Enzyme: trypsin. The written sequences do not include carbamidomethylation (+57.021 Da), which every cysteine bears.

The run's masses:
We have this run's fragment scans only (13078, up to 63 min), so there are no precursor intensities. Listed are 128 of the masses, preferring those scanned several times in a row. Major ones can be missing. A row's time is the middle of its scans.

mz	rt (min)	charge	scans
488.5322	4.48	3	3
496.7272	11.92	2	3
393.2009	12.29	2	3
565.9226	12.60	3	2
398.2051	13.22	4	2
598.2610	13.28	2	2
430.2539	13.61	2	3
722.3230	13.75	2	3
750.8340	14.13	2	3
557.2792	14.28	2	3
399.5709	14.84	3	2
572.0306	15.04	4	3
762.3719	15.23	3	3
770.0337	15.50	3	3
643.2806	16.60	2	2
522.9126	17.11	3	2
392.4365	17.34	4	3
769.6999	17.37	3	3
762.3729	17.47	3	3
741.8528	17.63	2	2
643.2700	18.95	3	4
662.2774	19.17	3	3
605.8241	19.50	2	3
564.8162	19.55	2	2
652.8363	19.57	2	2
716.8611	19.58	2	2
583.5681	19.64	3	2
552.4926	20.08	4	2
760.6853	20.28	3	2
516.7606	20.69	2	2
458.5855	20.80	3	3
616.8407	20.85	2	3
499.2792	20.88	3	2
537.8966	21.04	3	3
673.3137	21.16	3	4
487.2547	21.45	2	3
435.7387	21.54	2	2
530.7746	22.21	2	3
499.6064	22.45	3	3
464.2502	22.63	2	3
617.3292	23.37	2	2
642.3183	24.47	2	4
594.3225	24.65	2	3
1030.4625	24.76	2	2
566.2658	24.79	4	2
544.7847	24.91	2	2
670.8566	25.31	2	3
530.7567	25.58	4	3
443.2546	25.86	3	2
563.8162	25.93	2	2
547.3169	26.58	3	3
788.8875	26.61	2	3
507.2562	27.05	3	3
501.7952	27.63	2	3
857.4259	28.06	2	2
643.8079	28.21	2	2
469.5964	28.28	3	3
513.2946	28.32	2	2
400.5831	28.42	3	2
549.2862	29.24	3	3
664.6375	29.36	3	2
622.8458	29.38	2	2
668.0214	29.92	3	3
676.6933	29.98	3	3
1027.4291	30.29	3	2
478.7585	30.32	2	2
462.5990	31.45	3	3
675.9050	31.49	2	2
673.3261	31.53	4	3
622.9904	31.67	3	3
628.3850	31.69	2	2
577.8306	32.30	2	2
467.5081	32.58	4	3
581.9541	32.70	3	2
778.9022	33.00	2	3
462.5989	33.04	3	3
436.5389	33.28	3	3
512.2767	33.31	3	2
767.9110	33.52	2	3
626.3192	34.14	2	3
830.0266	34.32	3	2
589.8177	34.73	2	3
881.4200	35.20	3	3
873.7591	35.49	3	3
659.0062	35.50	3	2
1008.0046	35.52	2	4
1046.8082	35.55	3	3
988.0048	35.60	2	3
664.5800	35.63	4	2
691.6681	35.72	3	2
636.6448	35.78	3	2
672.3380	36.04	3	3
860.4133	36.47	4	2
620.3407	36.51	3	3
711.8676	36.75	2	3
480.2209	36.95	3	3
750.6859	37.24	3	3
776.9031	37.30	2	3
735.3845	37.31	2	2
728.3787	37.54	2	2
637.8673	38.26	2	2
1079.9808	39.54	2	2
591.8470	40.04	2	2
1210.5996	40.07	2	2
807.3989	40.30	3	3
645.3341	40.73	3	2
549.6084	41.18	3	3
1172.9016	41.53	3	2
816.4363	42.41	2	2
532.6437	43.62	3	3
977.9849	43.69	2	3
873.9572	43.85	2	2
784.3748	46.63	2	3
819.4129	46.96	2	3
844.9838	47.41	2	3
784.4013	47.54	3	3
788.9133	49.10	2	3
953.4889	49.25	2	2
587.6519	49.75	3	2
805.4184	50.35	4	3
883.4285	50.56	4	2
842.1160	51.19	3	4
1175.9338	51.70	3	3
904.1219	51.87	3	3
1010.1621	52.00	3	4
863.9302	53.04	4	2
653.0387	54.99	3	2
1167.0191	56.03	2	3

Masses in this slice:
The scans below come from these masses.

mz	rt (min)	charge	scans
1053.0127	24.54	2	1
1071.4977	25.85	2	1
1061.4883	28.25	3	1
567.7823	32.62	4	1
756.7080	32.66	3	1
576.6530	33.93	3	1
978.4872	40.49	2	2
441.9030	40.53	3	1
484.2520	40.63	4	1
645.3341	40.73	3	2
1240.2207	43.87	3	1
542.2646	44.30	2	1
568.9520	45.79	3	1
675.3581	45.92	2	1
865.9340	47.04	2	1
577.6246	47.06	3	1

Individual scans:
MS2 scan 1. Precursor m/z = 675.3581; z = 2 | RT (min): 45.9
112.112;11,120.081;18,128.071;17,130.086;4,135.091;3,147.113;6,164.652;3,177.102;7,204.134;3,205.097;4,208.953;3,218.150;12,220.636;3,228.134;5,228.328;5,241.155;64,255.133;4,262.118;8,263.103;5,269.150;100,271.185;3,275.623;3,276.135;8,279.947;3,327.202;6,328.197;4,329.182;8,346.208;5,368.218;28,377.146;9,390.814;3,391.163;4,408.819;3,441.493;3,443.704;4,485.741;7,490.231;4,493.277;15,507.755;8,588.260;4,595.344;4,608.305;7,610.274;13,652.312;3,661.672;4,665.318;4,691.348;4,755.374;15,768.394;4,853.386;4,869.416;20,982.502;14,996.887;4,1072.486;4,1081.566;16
Candidate peptides:
  [Delta:H(2)C(2)]-LEVLNFDFQAK: 0.85
  something else: 0.15
Peak annotations: 112.11 is a1 | 120.08 is imm. F | 130.09 is y1-NH3 | 147.11 is y1 | 218.15 is y2 | 228.13 is internal LN | 241.16 is a2 | 262.12 is internal NF | 263.10 is internal FD | 269.15 is b2 | 276.14 is internal FQ | 327.20 is internal VLN | 328.20 is y3-H2O | 329.18 is y3-NH3 | 346.21 is y3 | 368.22 is b3 | 377.15 is internal NFD | 391.16 is internal DFQ | 490.23 is internal LNFD | 493.28 is y4 | 595.34 is b5 | 608.31 is y5 | 755.37 is y6 | 869.42 is y7 | 982.50 is y8 | 1081.57 is y9

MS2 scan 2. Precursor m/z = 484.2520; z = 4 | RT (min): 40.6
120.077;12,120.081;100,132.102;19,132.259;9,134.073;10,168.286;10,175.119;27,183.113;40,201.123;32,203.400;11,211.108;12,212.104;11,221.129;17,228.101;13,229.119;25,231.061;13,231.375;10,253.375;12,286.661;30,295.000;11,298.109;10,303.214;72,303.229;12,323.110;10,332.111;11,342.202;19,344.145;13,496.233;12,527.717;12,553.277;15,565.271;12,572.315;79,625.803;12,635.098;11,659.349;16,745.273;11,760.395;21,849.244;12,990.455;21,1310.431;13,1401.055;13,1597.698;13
Candidate peptides:
  EVLLQTFLDDTSPGDKR: 0.99
Peak annotations: 120.08 is imm. F | 175.12 is y1 | 201.12 is a2 | 211.11 is b2-H2O | 229.12 is b2 | 231.06 is internal DD | 286.66 is y5++ | 303.21 is y2 | 332.11 is internal DDT | 342.20 is b3 | 344.15 is internal LDD | 572.32 is y5 | 625.80 is y11++ | 659.35 is y6 | 760.40 is y7 | 990.46 is y9

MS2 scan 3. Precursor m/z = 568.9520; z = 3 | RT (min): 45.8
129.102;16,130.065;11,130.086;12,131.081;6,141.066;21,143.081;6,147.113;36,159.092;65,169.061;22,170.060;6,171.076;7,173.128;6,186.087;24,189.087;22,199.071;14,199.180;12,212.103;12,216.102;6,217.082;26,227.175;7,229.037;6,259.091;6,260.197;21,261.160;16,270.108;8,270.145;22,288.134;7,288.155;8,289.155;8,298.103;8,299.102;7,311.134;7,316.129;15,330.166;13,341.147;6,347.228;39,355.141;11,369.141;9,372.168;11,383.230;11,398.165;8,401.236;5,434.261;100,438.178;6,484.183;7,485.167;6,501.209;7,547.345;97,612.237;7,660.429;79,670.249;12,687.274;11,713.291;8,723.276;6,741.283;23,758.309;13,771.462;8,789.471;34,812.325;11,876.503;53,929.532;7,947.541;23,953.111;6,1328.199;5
Candidate peptides:
  ANWEEGAASELLSSLK: 0.99
Peak annotations: 129.10 is y1-H2O | 130.09 is y1-NH3 | 143.08 is internal AA | 147.11 is y1 | 159.09 is imm. W | 169.06 is b2-NH3 | 186.09 is b2 | 189.09 is internal SE-CO | 199.07 is internal SE-H2O | 199.18 is internal LL-CO | 217.08 is internal SE | 227.18 is internal LL | 259.09 is internal EE | 260.20 is y2 | 270.15 is internal LSS-H2O | 288.13 is internal WE-CO | 288.16 is internal LSS | 316.13 is internal WE | 330.17 is internal SEL | 347.23 is y3 | 355.14 is b3-NH3 | 372.17 is b3 | 401.24 is internal LLSS | 434.26 is y4 | 484.18 is b4-NH3 | 501.21 is b4 | 547.35 is y5 | 612.24 is b5-H2O | 660.43 is y6 | 670.25 is b6-NH3 | 687.27 is b6 | 741.28 is b7-NH3 | 758.31 is b7 | 771.46 is y7-H2O | 789.47 is y7 | 812.33 is b8-NH3 | 876.50 is y8 | 929.53 is y9-H2O | 947.54 is y9

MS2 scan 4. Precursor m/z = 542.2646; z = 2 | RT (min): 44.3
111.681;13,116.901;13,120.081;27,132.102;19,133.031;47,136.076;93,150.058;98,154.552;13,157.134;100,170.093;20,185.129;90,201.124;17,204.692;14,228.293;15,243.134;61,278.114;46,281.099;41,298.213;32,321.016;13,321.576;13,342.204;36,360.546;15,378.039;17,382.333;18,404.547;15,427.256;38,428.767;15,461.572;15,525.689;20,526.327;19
Candidate peptides:
  ALLEVYNMM: 0.99
Peak annotations: 136.08 is imm. Y | 150.06 is y1 | 157.13 is a2 | 185.13 is b2 | 243.13 is internal LE | 278.11 is internal YN | 281.10 is y2 | 298.21 is b3 | 342.20 is internal LEV | 427.26 is b4 | 526.33 is b5

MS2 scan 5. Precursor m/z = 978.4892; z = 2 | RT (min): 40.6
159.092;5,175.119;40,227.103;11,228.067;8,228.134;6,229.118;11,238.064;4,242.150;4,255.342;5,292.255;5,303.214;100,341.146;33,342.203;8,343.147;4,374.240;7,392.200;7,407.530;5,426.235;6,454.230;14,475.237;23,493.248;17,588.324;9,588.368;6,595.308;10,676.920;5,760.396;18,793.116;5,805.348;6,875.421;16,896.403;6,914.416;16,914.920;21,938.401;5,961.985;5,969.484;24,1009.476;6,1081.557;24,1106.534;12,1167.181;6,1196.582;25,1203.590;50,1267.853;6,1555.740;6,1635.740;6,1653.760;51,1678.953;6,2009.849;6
Candidate peptides:
  EVLLQTFLDDTSPGDKR and a sodium ion in place of a proton (+21.982 Da), position not fixed by the fragments: 0.40
  something else: 0.60
Peak annotations: 175.12 is y1 | 229.12 is b2 | 242.15 is internal LQ | 303.21 is y2 | 342.20 is b3 | 760.40 is y7 | 875.42 is y8 | 969.48 is precursor-H2O++ | 1081.56 is b9 | 1196.58 is b10 | 1635.74 is b15-H2O | 1653.76 is b15

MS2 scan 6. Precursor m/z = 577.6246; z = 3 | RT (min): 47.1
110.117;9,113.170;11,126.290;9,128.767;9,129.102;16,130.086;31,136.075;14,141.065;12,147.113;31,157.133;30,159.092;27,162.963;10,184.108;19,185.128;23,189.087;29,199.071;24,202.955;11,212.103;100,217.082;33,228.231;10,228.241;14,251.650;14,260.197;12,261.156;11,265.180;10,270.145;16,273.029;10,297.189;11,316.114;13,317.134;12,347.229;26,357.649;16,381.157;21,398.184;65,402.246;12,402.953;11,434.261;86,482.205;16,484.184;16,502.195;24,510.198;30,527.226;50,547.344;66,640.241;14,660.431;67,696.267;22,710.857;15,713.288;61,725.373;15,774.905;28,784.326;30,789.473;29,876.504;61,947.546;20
Against scan 3, the neutral mass is about 26.02 Da heavier. The peaks in common include scan 3's y2, y3, y4, y5, y6, y7, y8 and y9. Moved by the same mass: scan 3's b2 to 212.10, b3 to 398.18, b4 to 527.23, b6 to 713.29, b7 to 784.33.
Candidate peptides:
  [Delta:H(2)C(2)]-ANWEEGAASELLSSLK: 0.90
Peak annotations: 129.10 is y1-H2O | 130.09 is y1-NH3 | 147.11 is y1 | 159.09 is imm. W | 184.11 is a2 | 189.09 is internal SE-CO | 199.07 is internal SE-H2O | 212.10 is b2 | 217.08 is internal SE | 260.20 is y2 | 316.11 is internal EEG | 347.23 is y3 | 381.16 is b3-NH3 | 398.18 is b3 | 434.26 is y4 | 502.20 is internal WEEG | 510.20 is b4-NH3 | 527.23 is b4 | 547.34 is y5 | 660.43 is y6 | 696.27 is b6-NH3 | 713.29 is b6 | 784.33 is b7 | 789.47 is y7 | 876.50 is y8 | 947.55 is y9

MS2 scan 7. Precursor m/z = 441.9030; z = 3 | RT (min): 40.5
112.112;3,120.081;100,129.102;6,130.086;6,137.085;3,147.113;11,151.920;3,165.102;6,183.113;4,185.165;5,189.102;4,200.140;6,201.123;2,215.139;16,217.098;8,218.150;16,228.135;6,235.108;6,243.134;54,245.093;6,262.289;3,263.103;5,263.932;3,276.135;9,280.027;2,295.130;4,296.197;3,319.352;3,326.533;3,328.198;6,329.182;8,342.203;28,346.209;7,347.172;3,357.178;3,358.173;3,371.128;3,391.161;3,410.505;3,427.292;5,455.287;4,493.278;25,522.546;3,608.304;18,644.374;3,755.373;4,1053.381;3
Relative to scan 1, this peptide measures about 26.01 Da lighter. The peaks in common include scan 1's y1, y2, y3, y4, y5 and y6. Shifted by that mass: that scan's b2 to 243.13, b3 to 342.20.
Candidate peptides:
  LEVLNFDFQAK: 0.99
Peak annotations: 120.08 is imm. F | 129.10 is y1-H2O | 130.09 is y1-NH3 | 147.11 is y1 | 200.14 is y2-H2O | 201.12 is y2-NH3 | 215.14 is a2 | 218.15 is y2 | 228.14 is internal LN | 235.11 is internal FD-CO | 243.13 is b2 | 263.10 is internal FD | 276.14 is internal FQ | 328.20 is y3-H2O | 329.18 is y3-NH3 | 342.20 is b3 | 346.21 is y3 | 347.17 is internal FQA | 391.16 is internal DFQ | 427.29 is a4 | 455.29 is b4 | 493.28 is y4 | 608.30 is y5 | 755.37 is y6

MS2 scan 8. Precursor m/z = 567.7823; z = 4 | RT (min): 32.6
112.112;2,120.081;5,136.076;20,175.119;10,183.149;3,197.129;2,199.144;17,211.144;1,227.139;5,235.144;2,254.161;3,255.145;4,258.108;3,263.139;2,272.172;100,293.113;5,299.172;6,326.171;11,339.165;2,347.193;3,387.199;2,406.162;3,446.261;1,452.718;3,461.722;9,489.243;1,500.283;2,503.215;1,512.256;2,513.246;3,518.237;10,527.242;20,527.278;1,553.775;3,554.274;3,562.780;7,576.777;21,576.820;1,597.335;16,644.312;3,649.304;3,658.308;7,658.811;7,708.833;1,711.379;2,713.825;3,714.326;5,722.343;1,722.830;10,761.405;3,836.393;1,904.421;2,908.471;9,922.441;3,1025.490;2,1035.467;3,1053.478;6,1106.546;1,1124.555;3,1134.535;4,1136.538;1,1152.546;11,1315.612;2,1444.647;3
Candidate peptides:
  EGALHREEMVYELNPLDPR: 0.99
Peak annotations: 136.08 is imm. Y | 175.12 is y1 | 183.15 is internal PL-CO | 211.14 is internal PL | 235.14 is internal VY-CO | 254.16 is y2-H2O | 255.15 is y2-NH3 | 258.11 is b3 | 263.14 is internal VY | 272.17 is y2 | 293.11 is internal YE | 299.17 is y5++ | 326.17 is internal PLD | 387.20 is y3 | 452.72 is b8-H2O++ | 461.72 is b8++ | 500.28 is y4 | 518.24 is b9-H2O++ | 527.24 is b9++ | 576.78 is b10++ | 597.34 is y5 | 649.30 is b11-H2O++ | 658.31 is b11++ | 658.81 is b11++ iso1 | 711.38 is y6 | 713.83 is b12-H2O++ | 714.33 is b12-H2O++ iso1 | 722.83 is b12++ | 836.39 is b14++ | 904.42 is b8-H2O | 922.44 is b8 | 1025.49 is a9 | 1035.47 is b9-H2O | 1053.48 is b9 | 1124.56 is a10 | 1134.54 is b10-H2O | 1152.55 is b10 | 1315.61 is b11 | 1444.65 is b12

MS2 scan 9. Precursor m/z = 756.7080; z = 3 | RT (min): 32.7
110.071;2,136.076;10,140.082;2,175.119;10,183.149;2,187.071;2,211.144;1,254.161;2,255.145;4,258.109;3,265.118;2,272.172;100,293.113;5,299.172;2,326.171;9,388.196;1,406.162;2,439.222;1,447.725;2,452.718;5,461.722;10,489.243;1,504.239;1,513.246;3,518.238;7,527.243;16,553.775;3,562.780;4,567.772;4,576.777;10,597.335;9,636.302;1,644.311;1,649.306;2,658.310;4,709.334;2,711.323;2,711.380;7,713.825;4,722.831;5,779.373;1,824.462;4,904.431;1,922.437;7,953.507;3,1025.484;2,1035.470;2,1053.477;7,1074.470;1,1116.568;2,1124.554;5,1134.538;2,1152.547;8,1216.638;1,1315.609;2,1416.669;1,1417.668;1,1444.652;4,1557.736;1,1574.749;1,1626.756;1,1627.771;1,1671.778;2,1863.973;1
The same neutral mass as scan 8, in a different charge state and at about the same time. Recurring here: scan 8's b11++, b12, b12++, y1, y2, y5, y5++ and y6.
Candidate peptides:
  EGALHREEMVYELNPLDPR: 0.99
Peak annotations: 110.07 is imm. H | 136.08 is imm. Y | 175.12 is y1 | 183.15 is internal PL-CO | 187.07 is b2 | 211.14 is internal PL | 254.16 is y2-H2O | 255.15 is y2-NH3 | 258.11 is b3 | 265.12 is internal YE-CO | 272.17 is y2 | 293.11 is internal YE | 299.17 is y5++ | 326.17 is internal PLD | 388.20 is b7-H2O++ | 452.72 is b8-H2O++ | 461.72 is b8++ | 518.24 is b9-H2O++ | 527.24 is b9++ | 567.77 is b10-H2O++ | 576.78 is b10++ | 597.34 is y5 | 649.31 is b11-H2O++ | 658.31 is b11++ | 711.38 is y6 | 713.83 is b12-H2O++ | 722.83 is b12++ | 779.37 is b13++ | 824.46 is y7 | 904.43 is b8-H2O | 922.44 is b8 | 953.51 is y8 | 1025.48 is a9 | 1035.47 is b9-H2O | 1053.48 is b9 | 1116.57 is y9 | 1124.55 is a10 | 1134.54 is b10-H2O | 1152.55 is b10 | 1315.61 is b11 | 1444.65 is b12 | 1557.74 is b13 | 1671.78 is b14

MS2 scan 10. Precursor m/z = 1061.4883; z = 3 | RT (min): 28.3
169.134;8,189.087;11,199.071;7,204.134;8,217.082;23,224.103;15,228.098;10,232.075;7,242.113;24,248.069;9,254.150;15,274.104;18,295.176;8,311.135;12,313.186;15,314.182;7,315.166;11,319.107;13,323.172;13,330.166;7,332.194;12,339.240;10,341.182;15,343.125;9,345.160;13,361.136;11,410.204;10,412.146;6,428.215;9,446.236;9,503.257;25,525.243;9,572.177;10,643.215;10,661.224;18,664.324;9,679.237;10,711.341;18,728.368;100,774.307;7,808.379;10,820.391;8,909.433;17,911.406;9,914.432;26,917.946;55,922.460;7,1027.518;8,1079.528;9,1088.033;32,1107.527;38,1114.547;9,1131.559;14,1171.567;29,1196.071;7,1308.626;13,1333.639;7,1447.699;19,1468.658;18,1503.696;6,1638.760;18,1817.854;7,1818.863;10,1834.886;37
Candidate peptides:
  SEGSSCALESPGSVPVGICHGSLGEPQGNQGK: 0.99
Peak annotations: 189.09 is a2 | 199.07 is b2-H2O | 204.13 is y2 | 217.08 is b2 | 224.10 is internal SPG-H2O | 232.08 is internal CA | 242.11 is internal SPG | 248.07 is internal SC | 254.15 is internal PVG | 274.10 is b3 | 314.18 is y3-H2O | 315.17 is y3-NH3 | 319.11 is internal SCA | 330.17 is internal LES | 332.19 is y3 | 341.18 is internal PGSV | 343.13 is b4-H2O | 345.16 is internal CAL | 361.14 is b4 | 446.24 is y4 | 503.26 is y5 | 525.24 is internal PQGNQ | 661.22 is b7-H2O | 664.32 is internal PVGICH | 679.24 is b7 | 711.34 is y7-NH3 | 728.37 is y7 | 774.31 is b8-H2O | 909.43 is y18-NH3++ | 914.43 is y9 | 917.95 is y18++ | 1027.52 is y10 | 1079.53 is y22-NH3++ | 1088.03 is y22++ | 1114.55 is y11 | 1131.56 is y23++ | 1171.57 is y12 | 1196.07 is y24++ | 1308.63 is y13 | 1468.66 is y14 | 1638.76 is y16 | 1817.85 is y18-NH3 | 1818.86 is y18-NH3 iso1 | 1834.89 is y18

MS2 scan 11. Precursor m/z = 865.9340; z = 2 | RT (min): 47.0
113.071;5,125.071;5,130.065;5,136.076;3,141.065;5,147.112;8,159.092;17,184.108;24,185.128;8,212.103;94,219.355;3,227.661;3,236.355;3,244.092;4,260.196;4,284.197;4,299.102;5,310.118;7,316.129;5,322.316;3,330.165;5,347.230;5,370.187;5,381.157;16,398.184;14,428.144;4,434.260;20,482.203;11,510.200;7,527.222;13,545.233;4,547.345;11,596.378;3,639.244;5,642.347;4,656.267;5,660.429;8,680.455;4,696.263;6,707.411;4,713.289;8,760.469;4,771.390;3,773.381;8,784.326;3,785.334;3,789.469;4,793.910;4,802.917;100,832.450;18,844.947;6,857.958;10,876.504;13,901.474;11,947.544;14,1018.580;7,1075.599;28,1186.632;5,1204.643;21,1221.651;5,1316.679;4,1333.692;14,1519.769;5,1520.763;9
Same neutral mass as scan 6, at another charge and at about the same time. The peaks in common include that scan's y2, y3, y4, y5, y6, y7, y8 and y9.
Candidate peptides:
  [Delta:H(2)C(2)]-ANWEEGAASELLSSLK: 0.70
  something else: 0.30
Peak annotations: 147.11 is y1 | 159.09 is imm. W | 184.11 is a2 | 212.10 is b2 | 260.20 is y2 | 316.13 is internal WE | 330.17 is internal SEL | 347.23 is y3 | 370.19 is a3 | 381.16 is b3-NH3 | 398.18 is b3 | 434.26 is y4 | 510.20 is b4-NH3 | 527.22 is b4 | 547.35 is y5 | 639.24 is b5-NH3 | 656.27 is b5 | 660.43 is y6 | 696.26 is b6-NH3 | 713.29 is b6 | 784.33 is b7 | 789.47 is y7 | 876.50 is y8 | 947.54 is y9 | 1018.58 is y10 | 1075.60 is y11 | 1186.63 is y12-H2O | 1204.64 is y12 | 1333.69 is y13 | 1519.77 is y14 | 1520.76 is y14 iso1

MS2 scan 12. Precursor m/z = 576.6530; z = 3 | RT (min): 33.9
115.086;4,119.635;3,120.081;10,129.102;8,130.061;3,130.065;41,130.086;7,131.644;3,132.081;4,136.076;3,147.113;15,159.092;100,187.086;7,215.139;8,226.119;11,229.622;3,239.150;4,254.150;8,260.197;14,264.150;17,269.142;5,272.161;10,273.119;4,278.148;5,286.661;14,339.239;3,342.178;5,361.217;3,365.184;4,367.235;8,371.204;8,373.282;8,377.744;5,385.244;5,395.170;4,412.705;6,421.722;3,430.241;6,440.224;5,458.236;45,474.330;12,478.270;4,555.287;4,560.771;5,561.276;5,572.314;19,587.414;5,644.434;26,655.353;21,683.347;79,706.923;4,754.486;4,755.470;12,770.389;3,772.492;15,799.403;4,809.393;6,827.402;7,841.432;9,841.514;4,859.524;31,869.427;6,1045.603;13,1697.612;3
Candidate peptides:
  VRDSPQWSQGLTLLK: 0.99
Peak annotations: 120.08 is b2-NH3++ | 129.10 is y1-H2O | 130.09 is y1-NH3 | 147.11 is y1 | 159.09 is imm. W | 215.14 is internal LT | 226.12 is internal PQ | 229.62 is b4++ | 239.15 is b2-NH3 | 254.15 is internal GLT-H2O | 260.20 is y2 | 269.14 is b5-H2O++ | 272.16 is internal GLT | 273.12 is internal SQG | 278.15 is b5++ | 342.18 is b6++ | 371.20 is b3 | 373.28 is y3 | 377.74 is y7-H2O++ | 385.24 is internal GLTL | 430.24 is a4 | 440.22 is b4-H2O | 458.24 is b4 | 474.33 is y4 | 555.29 is b5 | 587.41 is y5 | 644.43 is y6 | 655.35 is a6 | 683.35 is b6 | 754.49 is y7-H2O | 755.47 is y7-NH3 | 772.49 is y7 | 841.43 is a7 | 841.51 is y8-H2O | 859.52 is y8 | 869.43 is b7 | 1045.60 is y9

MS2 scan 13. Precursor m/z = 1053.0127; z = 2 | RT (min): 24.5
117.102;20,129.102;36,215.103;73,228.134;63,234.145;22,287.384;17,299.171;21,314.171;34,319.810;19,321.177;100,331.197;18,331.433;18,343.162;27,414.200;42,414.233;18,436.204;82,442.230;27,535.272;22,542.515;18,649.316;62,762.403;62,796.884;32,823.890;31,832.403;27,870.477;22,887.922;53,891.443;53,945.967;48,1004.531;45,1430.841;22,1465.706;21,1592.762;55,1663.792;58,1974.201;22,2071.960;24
Candidate peptides:
  VDVQAGGCEGKLELNVDSSK: 0.99
Peak annotations: 129.10 is y1-H2O | 215.10 is b2 | 228.13 is internal VQ | 234.15 is y2 | 299.17 is internal VQA | 314.17 is b3 | 321.18 is y3 | 343.16 is internal DVQ | 414.20 is internal DVQA | 414.23 is a4 | 436.20 is y4 | 442.23 is b4 | 535.27 is y5 | 649.32 is y6 | 762.40 is y7 | 796.88 is y15++ | 823.89 is y16-NH3++ | 832.40 is y16++ | 887.92 is y17-NH3++ | 891.44 is y8 | 945.97 is y18++ | 1004.53 is y9 | 1592.76 is y15 | 1663.79 is y16

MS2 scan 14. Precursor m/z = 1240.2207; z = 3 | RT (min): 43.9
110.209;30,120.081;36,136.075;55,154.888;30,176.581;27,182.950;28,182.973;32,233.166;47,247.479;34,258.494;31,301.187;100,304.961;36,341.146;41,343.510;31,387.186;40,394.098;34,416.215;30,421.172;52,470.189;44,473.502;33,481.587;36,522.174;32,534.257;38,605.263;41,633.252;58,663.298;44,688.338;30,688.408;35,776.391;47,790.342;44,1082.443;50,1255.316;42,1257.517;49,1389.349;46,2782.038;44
Candidate peptides:
  IFSDALEPDQEYTYGQVVQFECNSGYM[Oxidation]LDGPK picked at isotope +2: 0.60
  something else: 0.40
Peak annotations: 120.08 is imm. F | 136.08 is imm. Y | 233.17 is a2 | 301.19 is y3 | 341.15 is internal PDQ | 387.19 is internal SDAL | 416.22 is y4 | 421.17 is internal QEY | 470.19 is internal EPDQ | 534.26 is b5 | 633.25 is internal PDQEY | 776.39 is b7 | 1257.52 is y11

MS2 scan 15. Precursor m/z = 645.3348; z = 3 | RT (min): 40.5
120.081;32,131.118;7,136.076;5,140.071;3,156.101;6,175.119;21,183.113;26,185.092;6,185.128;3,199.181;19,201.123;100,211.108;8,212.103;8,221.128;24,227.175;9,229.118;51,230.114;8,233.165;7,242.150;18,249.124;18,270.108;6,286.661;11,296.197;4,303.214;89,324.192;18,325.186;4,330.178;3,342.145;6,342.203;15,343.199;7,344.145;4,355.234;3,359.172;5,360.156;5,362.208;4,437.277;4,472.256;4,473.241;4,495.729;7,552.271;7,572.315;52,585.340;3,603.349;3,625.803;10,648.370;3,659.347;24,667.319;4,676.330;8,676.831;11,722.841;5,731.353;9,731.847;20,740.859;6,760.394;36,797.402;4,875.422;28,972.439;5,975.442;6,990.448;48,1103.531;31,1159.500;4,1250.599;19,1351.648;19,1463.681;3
The same neutral mass as scan 2, at another charge and at about the same time. Shared peaks include scan 2's y1, y2, y5, y5++, y6, y7, y9 and y11++.
Candidate peptides:
  EVLLQTFLDDTSPGDKR: 0.99
Peak annotations: 120.08 is imm. F | 175.12 is y1 | 185.09 is internal SP | 199.18 is internal LL-CO | 201.12 is a2 | 211.11 is b2-H2O | 212.10 is internal QT-H2O | 221.13 is internal TF-CO | 227.18 is internal LL | 229.12 is b2 | 230.11 is internal QT | 242.15 is internal LQ | 249.12 is internal TF | 270.11 is internal PGD | 286.66 is y5++ | 303.21 is y2 | 324.19 is b3-H2O | 325.19 is internal LQT-H2O | 330.18 is y6++ | 342.20 is b3 | 343.20 is internal LQT | 344.15 is internal LDD | 355.23 is internal LLQ | 362.21 is internal TFL | 437.28 is b4-H2O | 495.73 is y9++ | 552.27 is y10++ | 572.32 is y5 | 625.80 is y11++ | 659.35 is y6 | 667.32 is y12-H2O++ | 676.33 is y12++ | 676.83 is y12++ iso1 | 731.35 is y13-H2O++ | 731.85 is y13-NH3++ | 760.39 is y7 | 875.42 is y8 | 972.44 is y9-H2O | 990.45 is y9 | 1103.53 is y10 | 1250.60 is y11 | 1351.65 is y12

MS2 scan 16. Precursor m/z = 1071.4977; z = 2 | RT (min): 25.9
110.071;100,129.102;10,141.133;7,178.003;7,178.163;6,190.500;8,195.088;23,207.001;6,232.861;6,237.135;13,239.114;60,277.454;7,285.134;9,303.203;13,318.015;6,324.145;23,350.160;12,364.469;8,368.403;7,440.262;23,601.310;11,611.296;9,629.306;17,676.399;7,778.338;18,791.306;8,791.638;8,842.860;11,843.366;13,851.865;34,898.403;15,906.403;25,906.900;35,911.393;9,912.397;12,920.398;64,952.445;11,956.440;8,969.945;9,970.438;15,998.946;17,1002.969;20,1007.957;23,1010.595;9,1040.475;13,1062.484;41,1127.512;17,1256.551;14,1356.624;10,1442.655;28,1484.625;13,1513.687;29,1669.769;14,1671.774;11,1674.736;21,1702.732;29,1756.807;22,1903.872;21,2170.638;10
Candidate peptides:
  HTFSGVASVESSSGEAFHVGK and a sodium ion in place of a proton (+21.982 Da), position not fixed by the fragments: 0.90
Peak annotations: 110.07 is imm. H | 129.10 is y1-H2O | 237.14 is internal HV | 239.11 is b2 | 285.13 is internal FH | 303.20 is y3 | 440.26 is y4 | 601.31 is a6 | 611.30 is b6-H2O | 629.31 is b6 | 778.34 is b16++ | 842.86 is b17-H2O++ | 843.37 is b17-H2O++ iso1 | 851.87 is b17++ | 911.39 is b18-H2O++ | 920.40 is b18++ | 952.45 is y19++ | 969.95 is b19++ | 1002.97 is y20++ | 1040.48 is y10 | 1062.48 is precursor-H2O++ | 1127.51 is y11 | 1256.55 is y12 | 1442.66 is y14 | 1484.63 is b15 | 1513.69 is y15 | 1669.77 is y17 | 1674.74 is a17 | 1702.73 is b17 | 1756.81 is y18 | 1903.87 is y19

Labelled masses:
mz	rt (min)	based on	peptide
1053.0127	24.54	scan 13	VDVQAGGCEGKLELNVDSSK
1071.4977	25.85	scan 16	HTFSGVASVESSSGEAFHVGK, carrying a sodium ion in place of a proton (+21.982 Da) at an undetermined site
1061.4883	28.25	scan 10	SEGSSCALESPGSVPVGICHGSLGEPQGNQGK
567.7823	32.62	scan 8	EGALHREEMVYELNPLDPR
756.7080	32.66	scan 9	EGALHREEMVYELNPLDPR
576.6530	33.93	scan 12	VRDSPQWSQGLTLLK
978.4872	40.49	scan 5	EVLLQTFLDDTSPGDKR, carrying a sodium ion in place of a proton (+21.982 Da) at an undetermined site (only a guess)
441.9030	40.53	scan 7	LEVLNFDFQAK
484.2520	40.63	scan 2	EVLLQTFLDDTSPGDKR
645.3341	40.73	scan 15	EVLLQTFLDDTSPGDKR
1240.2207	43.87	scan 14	IFSDALEPDQEYTYGQVVQFECNSGYM[Oxidation]LDGPK picked at isotope +2 (uncertain)
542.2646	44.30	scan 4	ALLEVYNMM
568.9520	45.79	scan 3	ANWEEGAASELLSSLK
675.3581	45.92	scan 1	[Delta:H(2)C(2)]-LEVLNFDFQAK
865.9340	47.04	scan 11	[Delta:H(2)C(2)]-ANWEEGAASELLSSLK (uncertain)
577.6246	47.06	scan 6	[Delta:H(2)C(2)]-ANWEEGAASELLSSLK